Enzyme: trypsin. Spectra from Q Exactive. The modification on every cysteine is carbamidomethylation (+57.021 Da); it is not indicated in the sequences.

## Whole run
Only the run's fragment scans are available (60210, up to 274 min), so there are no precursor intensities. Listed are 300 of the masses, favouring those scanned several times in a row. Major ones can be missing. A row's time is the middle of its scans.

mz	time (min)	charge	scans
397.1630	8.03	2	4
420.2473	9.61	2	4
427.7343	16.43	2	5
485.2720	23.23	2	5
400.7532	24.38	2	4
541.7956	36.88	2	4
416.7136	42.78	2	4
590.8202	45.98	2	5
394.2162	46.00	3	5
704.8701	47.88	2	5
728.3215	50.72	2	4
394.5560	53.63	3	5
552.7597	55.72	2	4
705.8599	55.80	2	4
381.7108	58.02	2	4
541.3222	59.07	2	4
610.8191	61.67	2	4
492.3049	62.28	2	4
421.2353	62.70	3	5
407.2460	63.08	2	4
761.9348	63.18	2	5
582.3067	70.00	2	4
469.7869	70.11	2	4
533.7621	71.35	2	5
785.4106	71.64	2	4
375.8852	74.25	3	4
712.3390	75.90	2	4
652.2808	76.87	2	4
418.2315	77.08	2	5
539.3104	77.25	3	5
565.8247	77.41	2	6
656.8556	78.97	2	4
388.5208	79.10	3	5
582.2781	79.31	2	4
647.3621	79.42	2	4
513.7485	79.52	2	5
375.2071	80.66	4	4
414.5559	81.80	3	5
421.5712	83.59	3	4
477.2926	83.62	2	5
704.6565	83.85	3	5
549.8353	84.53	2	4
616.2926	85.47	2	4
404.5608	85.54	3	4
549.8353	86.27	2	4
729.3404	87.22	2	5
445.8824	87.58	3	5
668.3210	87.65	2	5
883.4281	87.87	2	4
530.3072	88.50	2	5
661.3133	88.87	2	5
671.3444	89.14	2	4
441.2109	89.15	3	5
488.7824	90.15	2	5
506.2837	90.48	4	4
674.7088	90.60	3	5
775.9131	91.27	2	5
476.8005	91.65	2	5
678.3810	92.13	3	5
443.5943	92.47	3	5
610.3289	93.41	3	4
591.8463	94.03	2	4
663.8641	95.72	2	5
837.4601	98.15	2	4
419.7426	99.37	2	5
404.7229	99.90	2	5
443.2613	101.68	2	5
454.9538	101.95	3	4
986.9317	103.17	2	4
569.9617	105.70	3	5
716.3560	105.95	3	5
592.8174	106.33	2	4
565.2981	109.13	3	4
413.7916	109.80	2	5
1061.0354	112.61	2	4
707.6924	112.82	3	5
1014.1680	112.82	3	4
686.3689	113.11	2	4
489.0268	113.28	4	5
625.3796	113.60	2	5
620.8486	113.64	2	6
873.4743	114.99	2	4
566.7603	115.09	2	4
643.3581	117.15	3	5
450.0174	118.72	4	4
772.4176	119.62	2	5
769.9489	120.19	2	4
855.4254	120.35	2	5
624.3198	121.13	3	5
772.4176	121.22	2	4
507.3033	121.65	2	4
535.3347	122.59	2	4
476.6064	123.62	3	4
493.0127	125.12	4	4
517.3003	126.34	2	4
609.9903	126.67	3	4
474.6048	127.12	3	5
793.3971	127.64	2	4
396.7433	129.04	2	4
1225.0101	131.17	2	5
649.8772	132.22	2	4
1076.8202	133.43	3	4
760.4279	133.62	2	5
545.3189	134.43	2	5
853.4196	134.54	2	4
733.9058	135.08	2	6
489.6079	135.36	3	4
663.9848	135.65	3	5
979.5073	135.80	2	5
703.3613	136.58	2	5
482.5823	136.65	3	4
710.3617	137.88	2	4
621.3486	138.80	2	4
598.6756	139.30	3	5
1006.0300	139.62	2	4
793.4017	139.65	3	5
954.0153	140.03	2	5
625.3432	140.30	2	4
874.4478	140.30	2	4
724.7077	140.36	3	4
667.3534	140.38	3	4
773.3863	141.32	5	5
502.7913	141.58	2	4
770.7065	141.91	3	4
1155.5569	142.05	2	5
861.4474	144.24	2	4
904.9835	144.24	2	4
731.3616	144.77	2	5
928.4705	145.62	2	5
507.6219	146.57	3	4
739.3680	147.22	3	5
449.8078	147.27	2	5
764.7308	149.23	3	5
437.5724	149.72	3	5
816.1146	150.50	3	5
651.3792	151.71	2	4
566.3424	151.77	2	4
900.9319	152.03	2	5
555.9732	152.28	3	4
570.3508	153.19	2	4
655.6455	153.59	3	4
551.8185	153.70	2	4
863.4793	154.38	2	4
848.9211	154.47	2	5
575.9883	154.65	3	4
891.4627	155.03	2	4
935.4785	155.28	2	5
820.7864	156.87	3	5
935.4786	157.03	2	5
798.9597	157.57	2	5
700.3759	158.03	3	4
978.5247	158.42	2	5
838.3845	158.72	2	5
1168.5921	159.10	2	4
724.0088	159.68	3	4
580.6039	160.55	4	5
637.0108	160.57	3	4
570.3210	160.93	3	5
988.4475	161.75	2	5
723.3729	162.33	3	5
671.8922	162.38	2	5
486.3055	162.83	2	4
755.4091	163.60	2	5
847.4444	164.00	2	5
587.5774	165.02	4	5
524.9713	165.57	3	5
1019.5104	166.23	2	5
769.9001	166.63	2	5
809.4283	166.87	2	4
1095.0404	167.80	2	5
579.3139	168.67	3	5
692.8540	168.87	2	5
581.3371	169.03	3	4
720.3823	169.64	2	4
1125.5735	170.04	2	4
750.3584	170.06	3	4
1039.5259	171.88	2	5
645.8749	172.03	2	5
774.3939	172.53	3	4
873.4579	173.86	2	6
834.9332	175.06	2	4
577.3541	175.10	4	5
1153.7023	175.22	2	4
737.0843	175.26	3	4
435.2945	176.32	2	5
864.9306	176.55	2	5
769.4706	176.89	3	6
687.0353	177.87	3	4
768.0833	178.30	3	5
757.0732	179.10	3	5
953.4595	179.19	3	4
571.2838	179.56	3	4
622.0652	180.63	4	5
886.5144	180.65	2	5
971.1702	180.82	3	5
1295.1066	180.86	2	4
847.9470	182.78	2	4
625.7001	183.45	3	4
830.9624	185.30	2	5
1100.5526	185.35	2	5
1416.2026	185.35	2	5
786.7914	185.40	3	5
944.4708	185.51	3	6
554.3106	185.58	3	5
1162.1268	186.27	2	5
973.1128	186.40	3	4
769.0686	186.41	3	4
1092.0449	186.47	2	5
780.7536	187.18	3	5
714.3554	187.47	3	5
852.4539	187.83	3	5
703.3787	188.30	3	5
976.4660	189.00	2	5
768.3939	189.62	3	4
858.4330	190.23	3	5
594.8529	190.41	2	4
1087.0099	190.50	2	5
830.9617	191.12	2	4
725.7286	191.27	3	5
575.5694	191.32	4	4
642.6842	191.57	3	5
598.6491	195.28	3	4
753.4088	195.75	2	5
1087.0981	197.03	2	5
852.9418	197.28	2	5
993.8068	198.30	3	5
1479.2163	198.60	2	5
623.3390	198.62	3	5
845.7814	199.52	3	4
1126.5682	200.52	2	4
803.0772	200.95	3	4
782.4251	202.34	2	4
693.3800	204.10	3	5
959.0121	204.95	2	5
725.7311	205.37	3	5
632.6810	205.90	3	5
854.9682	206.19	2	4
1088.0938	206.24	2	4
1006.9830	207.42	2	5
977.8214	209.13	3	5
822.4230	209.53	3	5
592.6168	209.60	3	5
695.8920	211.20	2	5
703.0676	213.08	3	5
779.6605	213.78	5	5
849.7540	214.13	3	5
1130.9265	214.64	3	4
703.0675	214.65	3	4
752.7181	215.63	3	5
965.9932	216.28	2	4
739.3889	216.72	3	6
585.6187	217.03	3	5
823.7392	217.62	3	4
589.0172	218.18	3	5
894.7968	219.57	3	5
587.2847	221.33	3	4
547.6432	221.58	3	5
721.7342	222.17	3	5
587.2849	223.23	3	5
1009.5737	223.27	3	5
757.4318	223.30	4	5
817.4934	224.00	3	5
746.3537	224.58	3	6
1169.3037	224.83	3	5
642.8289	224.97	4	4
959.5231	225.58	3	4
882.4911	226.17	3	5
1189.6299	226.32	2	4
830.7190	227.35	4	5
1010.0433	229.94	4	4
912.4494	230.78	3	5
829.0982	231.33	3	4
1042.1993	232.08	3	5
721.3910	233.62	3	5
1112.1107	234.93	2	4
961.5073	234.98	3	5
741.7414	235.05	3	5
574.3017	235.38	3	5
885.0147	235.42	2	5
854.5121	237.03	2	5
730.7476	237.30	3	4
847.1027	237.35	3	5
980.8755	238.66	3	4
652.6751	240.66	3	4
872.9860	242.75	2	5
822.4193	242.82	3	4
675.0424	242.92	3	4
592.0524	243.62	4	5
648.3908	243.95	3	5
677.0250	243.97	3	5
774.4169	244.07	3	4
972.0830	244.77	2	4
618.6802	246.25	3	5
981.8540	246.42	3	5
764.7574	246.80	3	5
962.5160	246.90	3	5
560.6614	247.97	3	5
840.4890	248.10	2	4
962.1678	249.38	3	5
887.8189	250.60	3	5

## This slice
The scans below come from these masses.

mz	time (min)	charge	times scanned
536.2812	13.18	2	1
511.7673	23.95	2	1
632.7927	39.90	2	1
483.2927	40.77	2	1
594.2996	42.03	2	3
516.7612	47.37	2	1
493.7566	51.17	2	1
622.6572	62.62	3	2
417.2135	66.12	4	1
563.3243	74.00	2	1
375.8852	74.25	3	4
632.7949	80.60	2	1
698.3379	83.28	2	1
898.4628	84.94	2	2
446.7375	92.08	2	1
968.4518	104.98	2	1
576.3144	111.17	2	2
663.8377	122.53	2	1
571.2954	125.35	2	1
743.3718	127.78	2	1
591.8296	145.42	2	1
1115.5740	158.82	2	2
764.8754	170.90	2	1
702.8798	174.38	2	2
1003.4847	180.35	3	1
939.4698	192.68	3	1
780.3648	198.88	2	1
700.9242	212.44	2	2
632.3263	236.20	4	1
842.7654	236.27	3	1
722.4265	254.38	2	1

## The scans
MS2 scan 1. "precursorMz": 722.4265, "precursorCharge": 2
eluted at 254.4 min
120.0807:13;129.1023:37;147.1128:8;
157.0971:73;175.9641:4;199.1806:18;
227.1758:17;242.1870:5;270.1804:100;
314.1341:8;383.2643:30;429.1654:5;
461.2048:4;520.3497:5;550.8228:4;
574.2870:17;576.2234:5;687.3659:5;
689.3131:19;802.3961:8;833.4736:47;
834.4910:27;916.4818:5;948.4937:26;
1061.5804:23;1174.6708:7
Peak identities: 120.0807 [imm(F)] | 129.1023 [a1] | 147.1128 [y1] | 157.0971 [b1] | 199.1806 [internal-LL-CO] | 227.1758 [internal-LL] | 242.1870 [a2] | 270.1804 [b2] | 314.1341 [internal-DPT] | 383.2643 [b3] | 461.2048 [internal-PTDF] | 520.3497 [y4] | 574.2870 [internal-PTDFL] | 687.3659 [internal-PTDFLI] | 833.4736 [y7] | 948.4937 [y8] | 1061.5804 [y9] | 1174.6708 [y10]
Candidate sequences:
1. [Carbamyl]-LLLLDPTDFLIK (90%)

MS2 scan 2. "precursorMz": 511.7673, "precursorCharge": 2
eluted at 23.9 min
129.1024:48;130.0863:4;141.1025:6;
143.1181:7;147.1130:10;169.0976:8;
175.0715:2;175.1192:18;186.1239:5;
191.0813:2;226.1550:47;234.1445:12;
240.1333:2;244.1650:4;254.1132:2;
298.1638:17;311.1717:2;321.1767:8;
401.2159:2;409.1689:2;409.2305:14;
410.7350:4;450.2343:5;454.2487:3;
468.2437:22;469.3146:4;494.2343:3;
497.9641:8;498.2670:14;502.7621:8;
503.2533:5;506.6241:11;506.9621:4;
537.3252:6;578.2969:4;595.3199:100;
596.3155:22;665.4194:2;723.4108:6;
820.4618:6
Peak identities: 175.0715 [a2] | 175.1192 [y1] | 226.1550 [internal-PK] | 298.1638 [y5²⁺] | 401.2159 [y3] | 410.7350 [y7²⁺] | 454.2487 [y8²⁺] | 498.2670 [y4] | 502.7621 [p-H2O²⁺] | 503.2533 [p-NH3²⁺] | 578.2969 [y5-NH3] | 595.3199 [y5] | 723.4108 [y6] | 820.4618 [y7]
Candidate sequences:
1. DSPKPPPER (99%)

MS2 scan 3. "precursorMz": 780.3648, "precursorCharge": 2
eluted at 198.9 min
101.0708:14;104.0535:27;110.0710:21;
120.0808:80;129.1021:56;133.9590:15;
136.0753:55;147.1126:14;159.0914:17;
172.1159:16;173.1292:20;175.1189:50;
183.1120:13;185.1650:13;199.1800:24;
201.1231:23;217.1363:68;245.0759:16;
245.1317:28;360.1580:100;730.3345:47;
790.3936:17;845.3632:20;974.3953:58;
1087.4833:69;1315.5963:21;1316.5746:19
Peak identities: 104.0535 [imm(M)] | 120.0808 [imm(F)] | 136.0753 [imm(Y)] | 175.1189 [y1] | 217.1363 [a2] | 245.0759 [internal-ED] | 245.1317 [b2] | 360.1580 [b3] | 730.3345 [y5] | 845.3632 [y6] | 974.3953 [y7] | 1087.4833 [y8] | 1315.5963 [y10]
Candidate sequences:
1. MLDILEDYMNFR (99%)

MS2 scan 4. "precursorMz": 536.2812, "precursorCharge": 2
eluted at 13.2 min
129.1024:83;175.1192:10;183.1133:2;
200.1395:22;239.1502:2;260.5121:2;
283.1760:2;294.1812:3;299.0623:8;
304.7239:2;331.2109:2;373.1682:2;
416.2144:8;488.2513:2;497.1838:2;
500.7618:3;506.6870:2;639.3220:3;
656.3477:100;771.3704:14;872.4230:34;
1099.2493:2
Peak identities: 175.1192 [y1] | 183.1133 [b2-NH3] | 200.1395 [b2] | 283.1760 [b3-H2O] | 416.2144 [b4] | 500.7618 [y9²⁺] | 639.3220 [y6-NH3] | 656.3477 [y6] | 771.3704 [y7] | 872.4230 [y8]
Candidate sequences:
1. AKTDPANAQR (99%)

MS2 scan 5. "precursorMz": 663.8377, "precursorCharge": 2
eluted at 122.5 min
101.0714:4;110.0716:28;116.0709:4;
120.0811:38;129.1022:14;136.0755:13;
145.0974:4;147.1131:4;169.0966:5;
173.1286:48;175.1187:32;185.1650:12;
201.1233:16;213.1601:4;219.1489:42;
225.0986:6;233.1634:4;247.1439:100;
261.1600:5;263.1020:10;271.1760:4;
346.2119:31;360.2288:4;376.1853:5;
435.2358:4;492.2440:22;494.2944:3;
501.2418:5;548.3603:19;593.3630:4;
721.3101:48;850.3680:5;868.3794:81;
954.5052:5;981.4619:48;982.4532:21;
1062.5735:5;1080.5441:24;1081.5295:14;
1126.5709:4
Peak identities: 120.0811 [imm(F)] | 175.1187 [y1] | 185.1650 [internal-VI-CO] | 213.1601 [internal-VI] | 219.1489 [a2] | 233.1634 [internal-IF-CO] | 247.1439 [b2] | 261.1600 [internal-IF] | 346.2119 [b3] | 360.2288 [internal-FVI] | 492.2440 [y4] | 721.3101 [y7] | 850.3680 [y8-H2O] | 868.3794 [y8] | 981.4619 [y9]
Candidate sequences:
1. VFVIFGGDTSER (99%)

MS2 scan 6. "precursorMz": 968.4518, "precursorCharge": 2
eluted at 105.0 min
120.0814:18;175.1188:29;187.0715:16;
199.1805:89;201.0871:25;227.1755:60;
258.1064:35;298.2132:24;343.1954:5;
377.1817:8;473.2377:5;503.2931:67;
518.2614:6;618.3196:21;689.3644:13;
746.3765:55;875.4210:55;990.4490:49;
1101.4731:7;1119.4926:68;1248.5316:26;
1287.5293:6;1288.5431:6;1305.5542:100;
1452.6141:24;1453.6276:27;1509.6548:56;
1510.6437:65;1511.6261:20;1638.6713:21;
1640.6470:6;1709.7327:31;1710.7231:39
Peak identities: 120.0814 [imm(F)] | 175.1188 [y1] | 187.0715 [internal-EG] | 199.1805 [a2] | 201.0871 [internal-AE] | 227.1755 [b2] | 258.1064 [internal-AEG] | 298.2132 [b3] | 503.2931 [y4] | 618.3196 [y5] | 689.3644 [y6] | 746.3765 [y7] | 875.4210 [y8] | 990.4490 [y9] | 1101.4731 [y10-H2O] | 1119.4926 [y10] | 1248.5316 [y11] | 1287.5293 [y12-H2O] | 1288.5431 [y12-H2O+i] | 1305.5542 [y12] | 1452.6141 [y13] | 1453.6276 [y13+i] | 1509.6548 [y14] | 1638.6713 [y15] | 1709.7327 [y16] | 1710.7231 [y16+i]
Candidate sequences:
1. LIAEGFGEEDEGADSQLR (99%)

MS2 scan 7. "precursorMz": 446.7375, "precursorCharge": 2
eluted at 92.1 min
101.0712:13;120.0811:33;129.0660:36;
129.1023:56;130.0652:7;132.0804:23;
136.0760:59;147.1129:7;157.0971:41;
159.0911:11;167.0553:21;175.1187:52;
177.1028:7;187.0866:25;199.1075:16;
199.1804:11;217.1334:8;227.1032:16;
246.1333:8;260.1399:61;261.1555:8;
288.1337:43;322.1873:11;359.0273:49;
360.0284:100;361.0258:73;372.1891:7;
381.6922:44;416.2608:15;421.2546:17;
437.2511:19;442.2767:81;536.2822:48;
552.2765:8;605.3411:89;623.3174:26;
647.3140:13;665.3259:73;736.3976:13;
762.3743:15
Peak identities: 136.0760 [imm(Y)] | 159.0911 [imm(W)] | 175.1187 [y1] | 260.1399 [a2] | 288.1337 [b2] | 442.2767 [y4] | 605.3411 [y5]
Candidate sequences:
1. TWYPLGR (25%)

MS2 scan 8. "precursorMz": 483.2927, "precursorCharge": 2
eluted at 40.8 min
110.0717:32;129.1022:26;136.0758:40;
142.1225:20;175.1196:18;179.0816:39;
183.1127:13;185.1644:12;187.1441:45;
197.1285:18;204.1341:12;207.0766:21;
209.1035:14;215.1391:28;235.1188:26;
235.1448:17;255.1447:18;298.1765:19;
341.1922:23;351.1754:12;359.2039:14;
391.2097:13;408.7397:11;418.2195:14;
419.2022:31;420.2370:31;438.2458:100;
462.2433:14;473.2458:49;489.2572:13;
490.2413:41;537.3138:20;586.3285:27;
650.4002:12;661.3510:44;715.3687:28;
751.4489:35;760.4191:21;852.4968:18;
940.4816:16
Peak identities: 110.0717 [imm(H)] | 129.1022 [y1-H2O] | 187.1441 [a2] | 197.1285 [b2-H2O] | 204.1341 [y2] | 215.1391 [b2] | 298.1765 [b3-H2O] | 341.1922 [y3] | 391.2097 [internal-VPHG] | 420.2370 [y4-H2O] | 438.2458 [y4] | 537.3138 [y5] | 650.4002 [y6] | 751.4489 [y7] | 852.4968 [y8]
Candidate sequences:
1. ITTLVPHGK (99%)

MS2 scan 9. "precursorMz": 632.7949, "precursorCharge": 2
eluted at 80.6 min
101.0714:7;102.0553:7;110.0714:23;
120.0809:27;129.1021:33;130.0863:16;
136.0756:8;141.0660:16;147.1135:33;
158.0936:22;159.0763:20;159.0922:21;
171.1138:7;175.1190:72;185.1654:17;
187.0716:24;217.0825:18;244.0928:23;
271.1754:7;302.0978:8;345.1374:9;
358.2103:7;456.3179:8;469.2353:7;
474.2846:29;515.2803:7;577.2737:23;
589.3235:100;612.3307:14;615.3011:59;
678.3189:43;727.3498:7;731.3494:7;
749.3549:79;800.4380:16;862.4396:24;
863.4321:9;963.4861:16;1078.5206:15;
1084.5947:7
Peak identities: 102.0553 [imm(E)] | 158.0936 [y1-NH3] | 159.0763 [a2] | 159.0922 [imm(W)] | 175.1190 [y1] | 187.0716 [b2] | 217.0825 [internal-DT] | 302.0978 [b3] | 577.2737 [y4] | 678.3189 [y5] | 731.3494 [y6-H2O] | 749.3549 [y6] | 862.4396 [y7] | 963.4861 [y8] | 1078.5206 [y9]
Candidate sequences:
1. GEDTLATWSER (99%)

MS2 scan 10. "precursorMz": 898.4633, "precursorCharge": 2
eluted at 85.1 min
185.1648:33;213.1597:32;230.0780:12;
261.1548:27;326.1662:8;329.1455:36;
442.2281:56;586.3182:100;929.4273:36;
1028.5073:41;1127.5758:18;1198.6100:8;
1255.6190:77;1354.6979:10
Peak identities: nothing assigned
Candidate sequences: unknown

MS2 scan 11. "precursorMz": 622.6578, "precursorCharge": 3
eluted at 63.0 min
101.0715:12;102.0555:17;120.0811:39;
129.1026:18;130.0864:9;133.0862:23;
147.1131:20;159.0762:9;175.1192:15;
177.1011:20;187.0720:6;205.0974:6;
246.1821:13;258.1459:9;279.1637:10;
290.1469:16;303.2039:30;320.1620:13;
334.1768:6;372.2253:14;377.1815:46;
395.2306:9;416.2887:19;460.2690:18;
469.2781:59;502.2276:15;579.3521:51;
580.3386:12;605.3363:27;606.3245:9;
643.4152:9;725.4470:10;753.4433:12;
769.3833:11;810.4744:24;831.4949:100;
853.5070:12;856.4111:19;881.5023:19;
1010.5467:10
Peak identities: nothing assigned
Candidate sequences: none found

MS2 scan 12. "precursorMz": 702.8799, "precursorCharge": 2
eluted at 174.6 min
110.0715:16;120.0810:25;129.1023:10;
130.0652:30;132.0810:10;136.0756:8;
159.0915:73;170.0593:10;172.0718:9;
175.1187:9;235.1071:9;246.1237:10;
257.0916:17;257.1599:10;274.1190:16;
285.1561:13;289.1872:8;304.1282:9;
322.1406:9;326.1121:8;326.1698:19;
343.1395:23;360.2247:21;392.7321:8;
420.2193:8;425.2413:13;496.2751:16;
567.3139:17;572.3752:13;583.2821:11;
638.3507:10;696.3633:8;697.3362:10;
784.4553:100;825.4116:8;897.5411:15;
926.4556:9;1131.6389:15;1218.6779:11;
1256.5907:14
Peak identities: nothing assigned
Candidate sequences: unidentified

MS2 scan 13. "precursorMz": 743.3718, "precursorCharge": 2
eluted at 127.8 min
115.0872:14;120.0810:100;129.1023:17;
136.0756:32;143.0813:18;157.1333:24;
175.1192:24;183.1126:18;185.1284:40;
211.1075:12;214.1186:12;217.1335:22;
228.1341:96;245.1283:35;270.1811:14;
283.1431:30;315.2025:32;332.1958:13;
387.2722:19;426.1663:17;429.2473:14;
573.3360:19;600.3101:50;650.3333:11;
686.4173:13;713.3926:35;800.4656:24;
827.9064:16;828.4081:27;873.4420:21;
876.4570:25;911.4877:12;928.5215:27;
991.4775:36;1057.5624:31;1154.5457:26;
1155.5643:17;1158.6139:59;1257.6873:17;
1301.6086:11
Peak identities: 120.0810 [imm(F)] | 129.1023 [y1-H2O] | 136.0756 [imm(Y)] | 157.1333 [a2] | 185.1284 [b2] | 315.2025 [y3] | 332.1958 [b3] | 426.1663 [internal-FYD] | 429.2473 [y4] | 600.3101 [y6] | 713.3926 [y7] | 876.4570 [y8] | 991.4775 [y9] | 1154.5457 [y10] | 1301.6086 [y11]
Candidate sequences:
1. LAFYDYIGNNPAK (99%)

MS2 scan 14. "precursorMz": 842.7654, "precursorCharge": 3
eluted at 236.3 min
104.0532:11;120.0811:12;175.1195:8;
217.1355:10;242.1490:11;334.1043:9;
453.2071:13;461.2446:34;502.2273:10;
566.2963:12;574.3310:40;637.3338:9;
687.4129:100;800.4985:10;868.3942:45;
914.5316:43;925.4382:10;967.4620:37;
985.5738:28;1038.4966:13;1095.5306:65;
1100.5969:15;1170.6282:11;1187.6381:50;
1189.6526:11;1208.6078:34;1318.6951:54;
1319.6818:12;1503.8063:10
Peak identities: 104.0532 [imm(M)] | 175.1195 [y1] | 242.1490 [internal-AVA] | 334.1043 [internal-MSD] | 453.2071 [b4] | 461.2446 [y4] | 566.2963 [b5] | 574.3310 [y5] | 637.3338 [b6] | 687.4129 [y6] | 800.4985 [y7] | 868.3942 [b8] | 914.5316 [y8] | 967.4620 [b9] | 985.5738 [y9] | 1038.4966 [b10] | 1095.5306 [b11] | 1100.5969 [y10] | 1170.6282 [y11-NH3] | 1187.6381 [y11] | 1208.6078 [b12] | 1318.6951 [y12]
Candidate sequences:
1. IDSHLACAVAGIMSDANILLNTAR (99%)

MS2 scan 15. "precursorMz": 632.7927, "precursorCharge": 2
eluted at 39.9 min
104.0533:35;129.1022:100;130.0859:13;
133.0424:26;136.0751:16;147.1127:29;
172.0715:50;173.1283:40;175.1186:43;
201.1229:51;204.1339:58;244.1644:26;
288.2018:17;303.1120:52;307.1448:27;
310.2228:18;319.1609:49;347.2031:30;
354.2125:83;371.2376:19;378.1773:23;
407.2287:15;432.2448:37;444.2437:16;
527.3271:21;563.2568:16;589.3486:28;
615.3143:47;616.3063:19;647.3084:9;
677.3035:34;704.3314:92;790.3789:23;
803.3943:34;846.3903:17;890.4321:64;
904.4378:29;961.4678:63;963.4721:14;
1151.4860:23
Peak identities: 129.1022 [y1-H2O] | 130.0859 [y1-NH3] | 133.0424 [imm(C(cam))] | 147.1127 [y1] | 173.1283 [a2] | 201.1229 [b2] | 303.1120 [internal-AAC] | 307.1448 [y2] | 378.1773 [y3] | 563.2568 [y5] | 677.3035 [y6] | 790.3789 [y7] | 904.4378 [y8]
Candidate sequences:
1. VTCNLNNAACK (99%)

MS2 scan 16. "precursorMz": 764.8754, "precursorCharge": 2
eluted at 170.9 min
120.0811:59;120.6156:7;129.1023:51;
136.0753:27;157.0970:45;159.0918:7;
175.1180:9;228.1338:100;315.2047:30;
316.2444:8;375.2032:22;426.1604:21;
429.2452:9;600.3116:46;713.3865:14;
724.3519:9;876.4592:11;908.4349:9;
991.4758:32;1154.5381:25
Compared with scan 13, this peptide measures about 43.01 Da heavier. Shared peaks include that scan's y3, y4, y6, y7, y8, y9 and y10. Moved by the same mass: that scan's b2 to 228.1338, b3 to 375.2032.
Peak identities: 120.0811 [imm(F)] | 129.1023 [a1] | 136.0753 [imm(Y)] | 157.0970 [b1] | 228.1338 [b2] | 315.2047 [y3] | 375.2032 [b3] | 429.2452 [y4] | 600.3116 [y6] | 713.3865 [y7] | 876.4592 [y8] | 991.4758 [y9] | 1154.5381 [y10]
Candidate sequences:
1. [Carbamyl]-LAFYDYIGNNPAK (90%)

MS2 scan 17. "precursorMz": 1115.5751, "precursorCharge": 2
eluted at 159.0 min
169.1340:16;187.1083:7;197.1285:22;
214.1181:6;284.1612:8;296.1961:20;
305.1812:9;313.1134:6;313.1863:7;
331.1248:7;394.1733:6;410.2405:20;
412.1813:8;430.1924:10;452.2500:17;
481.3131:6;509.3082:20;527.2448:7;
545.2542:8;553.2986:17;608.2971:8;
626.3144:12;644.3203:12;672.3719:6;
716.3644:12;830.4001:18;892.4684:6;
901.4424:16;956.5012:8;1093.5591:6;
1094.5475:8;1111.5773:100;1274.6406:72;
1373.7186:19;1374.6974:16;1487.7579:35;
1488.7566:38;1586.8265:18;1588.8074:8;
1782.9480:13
Peak identities: 169.1340 [internal-PV-CO] | 187.1083 [b2] | 197.1285 [internal-PV] | 214.1181 [internal-VN] | 284.1612 [internal-SPV] | 296.1961 [internal-PVV] | 305.1812 [y3] | 313.1863 [internal-VVN] | 410.2405 [internal-PVVN] | 430.1924 [b5-H2O] | 452.2500 [y4] | 509.3082 [internal-PVVNV] | 527.2448 [b6-H2O] | 545.2542 [b6] | 553.2986 [y5] | 626.3144 [b7-H2O] | 644.3203 [b7] | 672.3719 [internal-PVVNVY] | 716.3644 [y6] | 830.4001 [y7] | 901.4424 [y8] | 956.5012 [b10] | 1093.5591 [y10-H2O] | 1094.5475 [y10-NH3] | 1111.5773 [y10] | 1274.6406 [y11] | 1373.7186 [y12] | 1487.7579 [y13] | 1488.7566 [y13+i] | 1586.8265 [y14] | 1782.9480 [y16]
Candidate sequences:
1. VSSSSPVVNVYPLANYTFGTK (99%)

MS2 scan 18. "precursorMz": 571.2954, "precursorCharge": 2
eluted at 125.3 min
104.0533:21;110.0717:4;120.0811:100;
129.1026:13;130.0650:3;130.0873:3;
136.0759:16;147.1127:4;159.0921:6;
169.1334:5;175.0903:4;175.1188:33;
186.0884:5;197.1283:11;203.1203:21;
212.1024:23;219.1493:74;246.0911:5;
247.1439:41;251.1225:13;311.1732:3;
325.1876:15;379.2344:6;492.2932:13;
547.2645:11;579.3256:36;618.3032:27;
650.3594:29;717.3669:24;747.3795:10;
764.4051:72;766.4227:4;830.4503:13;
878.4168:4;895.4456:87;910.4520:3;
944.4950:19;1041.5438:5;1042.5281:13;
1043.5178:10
Peak identities: 104.0533 [imm(M)] | 120.0811 [imm(F)] | 175.1188 [y1] | 186.0884 [internal-NA] | 219.1493 [a2] | 246.0911 [internal-MN] | 247.1439 [b2] | 492.2932 [y4] | 579.3256 [y5] | 650.3594 [y6] | 747.3795 [y7-NH3] | 764.4051 [y7] | 878.4168 [y8-NH3] | 895.4456 [y8]
Candidate sequences:
1. VFMNASGFLR (99%)

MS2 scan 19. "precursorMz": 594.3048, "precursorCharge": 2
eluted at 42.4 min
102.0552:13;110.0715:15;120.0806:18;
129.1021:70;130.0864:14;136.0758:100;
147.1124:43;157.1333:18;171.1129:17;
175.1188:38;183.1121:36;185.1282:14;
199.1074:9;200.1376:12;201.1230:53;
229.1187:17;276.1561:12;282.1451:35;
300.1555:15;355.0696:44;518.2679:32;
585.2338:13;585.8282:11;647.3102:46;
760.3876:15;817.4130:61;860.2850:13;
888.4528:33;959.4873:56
Peak identities: 102.0552 [a1] | 171.1129 [internal-VA] | 175.1188 [y1] | 201.1230 [a2] | 229.1187 [b2] | 282.1451 [b3-H2O] | 300.1555 [b3] | 518.2679 [y5] | 647.3102 [y6] | 760.3876 [y7] | 817.4130 [y8] | 888.4528 [y9] | 959.4873 [y10]
Candidate sequences:
1. EVAAGLEASGQR (99%)

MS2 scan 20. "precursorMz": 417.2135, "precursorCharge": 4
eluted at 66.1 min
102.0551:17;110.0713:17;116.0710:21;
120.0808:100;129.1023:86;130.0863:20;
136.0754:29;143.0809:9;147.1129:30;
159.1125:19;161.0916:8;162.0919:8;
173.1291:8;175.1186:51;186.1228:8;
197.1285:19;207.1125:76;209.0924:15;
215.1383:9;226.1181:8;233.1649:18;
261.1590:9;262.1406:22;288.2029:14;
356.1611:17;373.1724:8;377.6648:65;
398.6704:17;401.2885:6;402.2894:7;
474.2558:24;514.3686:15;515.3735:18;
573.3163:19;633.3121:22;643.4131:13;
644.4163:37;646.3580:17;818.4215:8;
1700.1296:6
Peak identities: nothing assigned
Candidate sequences: no peptide assigned

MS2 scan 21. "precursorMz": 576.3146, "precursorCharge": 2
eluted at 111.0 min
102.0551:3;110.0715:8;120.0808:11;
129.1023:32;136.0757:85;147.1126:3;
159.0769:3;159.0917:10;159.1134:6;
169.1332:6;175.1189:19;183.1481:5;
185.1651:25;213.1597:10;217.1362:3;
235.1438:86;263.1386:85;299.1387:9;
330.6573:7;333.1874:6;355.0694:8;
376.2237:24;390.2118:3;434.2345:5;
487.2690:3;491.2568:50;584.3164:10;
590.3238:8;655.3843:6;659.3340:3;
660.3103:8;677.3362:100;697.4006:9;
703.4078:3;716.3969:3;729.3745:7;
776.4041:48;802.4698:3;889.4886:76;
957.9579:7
Peak identities: 136.0757 [imm(Y)] | 159.0769 [internal-GT] | 159.0917 [imm(W)] | 175.1189 [y1] | 185.1651 [internal-VL-CO] | 213.1597 [internal-VL] | 235.1438 [a2] | 263.1386 [b2] | 330.6573 [y6-NH3²⁺] | 333.1874 [y3] | 376.2237 [b3] | 434.2345 [y4] | 491.2568 [y5] | 660.3103 [y6-NH3] | 677.3362 [y6] | 776.4041 [y7] | 889.4886 [y8]
Candidate sequences:
1. YVLVWGTSAR (99%)

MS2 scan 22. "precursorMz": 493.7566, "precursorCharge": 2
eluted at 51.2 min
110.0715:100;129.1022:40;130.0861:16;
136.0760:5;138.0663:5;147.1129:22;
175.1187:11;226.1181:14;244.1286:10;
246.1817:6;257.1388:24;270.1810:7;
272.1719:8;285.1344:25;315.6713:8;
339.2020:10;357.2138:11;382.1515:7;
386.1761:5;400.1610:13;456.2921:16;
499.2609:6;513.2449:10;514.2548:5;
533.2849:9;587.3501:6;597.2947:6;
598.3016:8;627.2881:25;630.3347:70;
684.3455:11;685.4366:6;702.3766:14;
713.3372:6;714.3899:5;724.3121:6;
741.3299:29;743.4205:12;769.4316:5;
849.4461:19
Peak identities: 110.0715 [imm(H)] | 129.1022 [y1-H2O] | 130.0861 [y1-NH3] | 147.1129 [y1] | 246.1817 [y2] | 257.1388 [a2] | 285.1344 [b2] | 382.1515 [b3-H2O] | 400.1610 [b3] | 513.2449 [b4] | 587.3501 [y5] | 627.2881 [b5] | 702.3766 [y6] | 713.3372 [a6] | 741.3299 [b6] | 849.4461 [y7]
Candidate sequences:
1. HFDLNNVK (50%)
2. HFDINNVK (50%)
These differ only by I and L, which have the same mass.

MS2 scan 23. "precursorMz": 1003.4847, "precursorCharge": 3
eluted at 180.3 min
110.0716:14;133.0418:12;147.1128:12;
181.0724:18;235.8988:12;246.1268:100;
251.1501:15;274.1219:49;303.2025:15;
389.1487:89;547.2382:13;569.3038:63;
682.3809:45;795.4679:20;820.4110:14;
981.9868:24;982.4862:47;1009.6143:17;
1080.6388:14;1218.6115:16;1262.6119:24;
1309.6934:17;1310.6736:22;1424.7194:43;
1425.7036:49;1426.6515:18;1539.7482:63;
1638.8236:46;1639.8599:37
Peak identities: 110.0716 [imm(H)] | 133.0418 [a1] | 147.1128 [y1] | 246.1268 [a2] | 251.1501 [internal-IH] | 274.1219 [b2] | 303.2025 [y3] | 389.1487 [b3] | 569.3038 [y5] | 682.3809 [y6] | 795.4679 [y7] | 981.9868 [y19-NH3²⁺] | 982.4862 [y19-NH3²⁺+i] | 1009.6143 [y9] | 1080.6388 [y10] | 1309.6934 [y13] | 1310.6736 [y26²⁺] | 1424.7194 [y14] | 1539.7482 [y15] | 1638.8236 [y16]
Candidate sequences:
1. CLDWGEGGGPDLIVDDGGDATLLIHEGVK (90%)

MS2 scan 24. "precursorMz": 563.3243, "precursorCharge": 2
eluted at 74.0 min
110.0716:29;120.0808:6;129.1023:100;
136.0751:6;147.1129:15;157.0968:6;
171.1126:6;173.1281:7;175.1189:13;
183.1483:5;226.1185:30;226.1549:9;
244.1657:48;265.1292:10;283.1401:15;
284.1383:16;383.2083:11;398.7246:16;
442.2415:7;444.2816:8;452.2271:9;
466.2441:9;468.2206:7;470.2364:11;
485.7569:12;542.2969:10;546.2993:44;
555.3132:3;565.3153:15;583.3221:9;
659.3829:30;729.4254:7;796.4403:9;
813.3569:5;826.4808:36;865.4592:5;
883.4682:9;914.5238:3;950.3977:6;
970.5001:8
Peak identities: 129.1023 [y1-H2O] | 147.1129 [y1] | 226.1549 [y2-H2O] | 244.1657 [y2] | 283.1401 [b3-NH3] | 383.2083 [internal-PWV] | 444.2816 [y4] | 470.2364 [internal-PWVS] | 583.3221 [internal-PWVSL] | 729.4254 [y6] | 826.4808 [y7] | 865.4592 [b8-NH3]
Candidate sequences:
1. GNKPWVSLPK (99%)

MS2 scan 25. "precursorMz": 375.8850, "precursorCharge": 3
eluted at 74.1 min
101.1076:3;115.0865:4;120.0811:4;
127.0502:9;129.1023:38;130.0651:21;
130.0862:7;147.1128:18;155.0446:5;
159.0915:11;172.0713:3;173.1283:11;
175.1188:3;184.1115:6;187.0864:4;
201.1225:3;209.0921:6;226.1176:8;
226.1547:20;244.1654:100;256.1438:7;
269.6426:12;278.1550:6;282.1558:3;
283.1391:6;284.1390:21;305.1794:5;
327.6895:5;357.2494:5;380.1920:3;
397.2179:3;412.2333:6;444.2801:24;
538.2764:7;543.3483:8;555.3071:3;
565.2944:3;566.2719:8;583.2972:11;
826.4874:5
Same neutral mass as scan 24, at another charge and at about the same time. Recurring here: scan 24's y1, y2, y4 and y7.
Peak identities: 101.1076 [imm(K)] | 129.1023 [y1-H2O] | 130.0862 [y1-NH3] | 147.1128 [y1] | 155.0446 [b2-NH3] | 159.0915 [imm(W)] | 172.0713 [b2] | 173.1283 [internal-SL-CO] | 201.1225 [internal-SL] | 226.1547 [y2-H2O] | 244.1654 [y2] | 256.1438 [internal-PW-CO] | 282.1558 [b3-H2O] | 283.1391 [b3-NH3] | 284.1390 [internal-PW] | 357.2494 [y3] | 380.1920 [b4-NH3] | 397.2179 [b4] | 412.2333 [internal-KPW] | 444.2801 [y4] | 543.3483 [y5] | 566.2719 [b5-NH3] | 583.2972 [b5] | 826.4874 [y7]
Candidate sequences:
1. GNKPWVSLPK (99%)

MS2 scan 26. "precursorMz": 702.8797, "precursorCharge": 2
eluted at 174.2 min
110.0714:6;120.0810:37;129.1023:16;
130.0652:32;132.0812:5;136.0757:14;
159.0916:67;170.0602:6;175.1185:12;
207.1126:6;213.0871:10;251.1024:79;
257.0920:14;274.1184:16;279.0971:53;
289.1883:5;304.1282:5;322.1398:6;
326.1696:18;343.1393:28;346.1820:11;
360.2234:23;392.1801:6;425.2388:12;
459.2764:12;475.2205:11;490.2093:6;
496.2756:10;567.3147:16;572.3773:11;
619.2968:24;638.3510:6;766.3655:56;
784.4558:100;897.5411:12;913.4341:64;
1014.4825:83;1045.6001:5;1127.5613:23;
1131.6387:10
Peak identities: nothing assigned
Candidate sequences: unknown

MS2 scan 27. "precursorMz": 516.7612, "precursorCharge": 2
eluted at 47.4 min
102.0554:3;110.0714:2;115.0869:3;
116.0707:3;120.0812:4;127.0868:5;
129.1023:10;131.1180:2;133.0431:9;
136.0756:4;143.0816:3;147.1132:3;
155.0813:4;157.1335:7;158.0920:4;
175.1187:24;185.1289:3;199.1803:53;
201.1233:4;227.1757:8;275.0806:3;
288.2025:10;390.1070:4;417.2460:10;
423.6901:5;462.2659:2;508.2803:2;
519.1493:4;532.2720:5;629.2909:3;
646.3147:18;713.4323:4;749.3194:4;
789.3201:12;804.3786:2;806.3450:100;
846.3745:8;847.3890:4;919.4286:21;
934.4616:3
Peak identities: 102.0554 [imm(E)] | 133.0431 [imm(C(cam))] | 158.0920 [y1-NH3] | 175.1187 [y1] | 199.1803 [a2] | 227.1757 [b2] | 275.0806 [internal-CN] | 288.2025 [y2] | 390.1070 [internal-CND] | 417.2460 [y3] | 519.1493 [internal-CNDE] | 532.2720 [y4] | 629.2909 [y5-NH3] | 646.3147 [y5] | 789.3201 [y6-NH3] | 806.3450 [y6] | 919.4286 [y7]
Candidate sequences:
1. IICNDELR (99%)

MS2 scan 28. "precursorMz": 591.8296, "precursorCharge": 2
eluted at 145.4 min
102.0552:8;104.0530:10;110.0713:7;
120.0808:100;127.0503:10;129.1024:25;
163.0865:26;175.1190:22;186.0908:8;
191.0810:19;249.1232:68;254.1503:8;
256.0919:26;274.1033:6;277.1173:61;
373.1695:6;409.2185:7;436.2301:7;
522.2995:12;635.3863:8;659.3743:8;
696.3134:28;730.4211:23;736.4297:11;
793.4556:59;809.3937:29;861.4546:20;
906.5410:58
Peak identities: 102.0552 [imm(E)] | 120.0808 [imm(F)] | 175.1190 [y1] | 249.1232 [a2] | 277.1173 [b2] | 409.2185 [y3] | 522.2995 [y4] | 635.3863 [y5] | 736.4297 [y6] | 793.4556 [y7] | 906.5410 [y8]
Candidate sequences:
1. FEIGTLIYAR (99%)

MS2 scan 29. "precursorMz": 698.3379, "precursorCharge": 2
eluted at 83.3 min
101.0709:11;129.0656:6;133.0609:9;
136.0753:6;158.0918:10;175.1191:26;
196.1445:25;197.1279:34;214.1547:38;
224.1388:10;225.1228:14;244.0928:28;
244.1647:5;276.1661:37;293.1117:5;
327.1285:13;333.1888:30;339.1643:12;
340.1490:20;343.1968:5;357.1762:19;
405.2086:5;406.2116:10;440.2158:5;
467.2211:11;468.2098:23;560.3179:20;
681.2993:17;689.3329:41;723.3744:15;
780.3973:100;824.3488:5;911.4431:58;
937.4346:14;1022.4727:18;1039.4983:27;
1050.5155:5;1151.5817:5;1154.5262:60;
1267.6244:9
Peak identities: 101.0709 [a1] | 136.0753 [imm(Y)] | 158.0918 [y1-NH3] | 175.1191 [y1] | 214.1547 [a2] | 224.1388 [b2-H2O] | 225.1228 [b2-NH3] | 244.0928 [internal-DQ] | 276.1661 [y2] | 333.1888 [y3] | 339.1643 [b3-H2O] | 340.1490 [b3-NH3] | 357.1762 [b3] | 467.2211 [b4-H2O] | 468.2098 [b4-NH3] | 560.3179 [y5] | 689.3329 [p-H2O²⁺] | 723.3744 [y6] | 780.3973 [y7] | 911.4431 [y8] | 1022.4727 [y9-NH3] | 1039.4983 [y9] | 1154.5262 [y10] | 1267.6244 [y11]
Candidate sequences:
1. QLDQMGYNIGTR (99%)

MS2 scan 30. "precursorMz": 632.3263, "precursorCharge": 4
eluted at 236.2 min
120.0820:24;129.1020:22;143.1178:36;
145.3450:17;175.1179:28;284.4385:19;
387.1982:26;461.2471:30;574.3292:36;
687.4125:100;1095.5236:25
The same neutral mass as scan 14, in a different charge state and at about the same time. The peaks in common include scan 14's b11, y1, y4, y5 and y6.
Peak identities: 175.1179 [y1] | 461.2471 [y4] | 574.3292 [y5] | 687.4125 [y6] | 1095.5236 [b11]
Candidate sequences:
1. IDSHLACAVAGIMSDANILLNTAR (60%)

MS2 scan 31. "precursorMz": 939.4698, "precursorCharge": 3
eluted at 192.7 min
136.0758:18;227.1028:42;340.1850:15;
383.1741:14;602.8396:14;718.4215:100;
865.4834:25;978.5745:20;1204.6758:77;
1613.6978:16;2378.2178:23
Peak identities: 136.0758 [imm(Y)] | 227.1028 [internal-EP] | 340.1850 [internal-PEL] | 602.8396 [y10²⁺] | 718.4215 [y6] | 865.4834 [y7] | 978.5745 [y8] | 1204.6758 [y10]
Candidate sequences:
1. LEGLAYSHGAFSSYEPELFPGLIYR (60%)

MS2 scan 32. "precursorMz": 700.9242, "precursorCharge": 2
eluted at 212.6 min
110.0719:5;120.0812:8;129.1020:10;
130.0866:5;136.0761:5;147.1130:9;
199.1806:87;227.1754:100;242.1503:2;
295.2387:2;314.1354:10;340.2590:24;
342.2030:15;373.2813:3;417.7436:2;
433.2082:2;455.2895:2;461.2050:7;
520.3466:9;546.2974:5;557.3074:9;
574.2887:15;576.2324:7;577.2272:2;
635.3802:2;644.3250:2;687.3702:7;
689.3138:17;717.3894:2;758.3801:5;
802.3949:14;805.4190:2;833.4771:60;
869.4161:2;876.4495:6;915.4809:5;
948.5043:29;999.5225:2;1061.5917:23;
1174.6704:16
Against scan 1, the neutral mass is about 43.00 Da lighter. Shared peaks include scan 1's y1, y4, y7, y8, y9 and y10. Moved by the same mass: scan 1's b2 to 227.1754, b3 to 340.2590.
Peak identities: 120.0812 [imm(F)] | 129.1020 [y1-H2O] | 130.0866 [y1-NH3] | 147.1130 [y1] | 199.1806 [a2] | 227.1754 [b2] | 314.1354 [internal-DPT] | 340.2590 [b3] | 342.2030 [internal-LLD] | 373.2813 [y3] | 455.2895 [internal-LLLD] | 461.2050 [internal-PTDF] | 520.3466 [y4] | 574.2887 [internal-PTDFL] | 635.3802 [y5] | 687.3702 [internal-PTDFLI] | 833.4771 [y7] | 948.5043 [y8] | 1061.5917 [y9] | 1174.6704 [y10]
Candidate sequences:
1. LLLLDPTDFLIK (99%)

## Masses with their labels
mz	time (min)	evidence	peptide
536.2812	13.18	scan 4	AKTDPANAQR
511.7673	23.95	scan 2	DSPKPPPER
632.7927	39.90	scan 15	VTCNLNNAACK
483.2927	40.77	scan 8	ITTLVPHGK
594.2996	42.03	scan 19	EVAAGLEASGQR
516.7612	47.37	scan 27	IICNDELR
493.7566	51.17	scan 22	HFDLNNVK (I or L uncertain)
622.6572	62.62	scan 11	not assigned
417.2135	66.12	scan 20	not assigned
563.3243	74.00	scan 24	GNKPWVSLPK
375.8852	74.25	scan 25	GNKPWVSLPK
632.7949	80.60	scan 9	GEDTLATWSER
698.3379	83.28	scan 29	QLDQMGYNIGTR
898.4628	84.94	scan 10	not assigned
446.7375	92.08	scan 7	TWYPLGR (only a guess)
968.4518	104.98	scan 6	LIAEGFGEEDEGADSQLR
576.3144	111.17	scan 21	YVLVWGTSAR
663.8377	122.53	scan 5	VFVIFGGDTSER
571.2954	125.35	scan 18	VFMNASGFLR
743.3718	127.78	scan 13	LAFYDYIGNNPAK
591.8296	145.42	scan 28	FEIGTLIYAR
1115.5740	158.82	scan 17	VSSSSPVVNVYPLANYTFGTK
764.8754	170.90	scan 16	[Carbamyl]-LAFYDYIGNNPAK
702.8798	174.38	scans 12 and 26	not assigned
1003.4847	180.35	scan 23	CLDWGEGGGPDLIVDDGGDATLLIHEGVK
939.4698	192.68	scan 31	LEGLAYSHGAFSSYEPELFPGLIYR (uncertain)
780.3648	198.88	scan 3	MLDILEDYMNFR
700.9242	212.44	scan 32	LLLLDPTDFLIK
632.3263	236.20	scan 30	IDSHLACAVAGIMSDANILLNTAR (uncertain)
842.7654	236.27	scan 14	IDSHLACAVAGIMSDANILLNTAR
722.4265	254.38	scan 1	[Carbamyl]-LLLLDPTDFLIK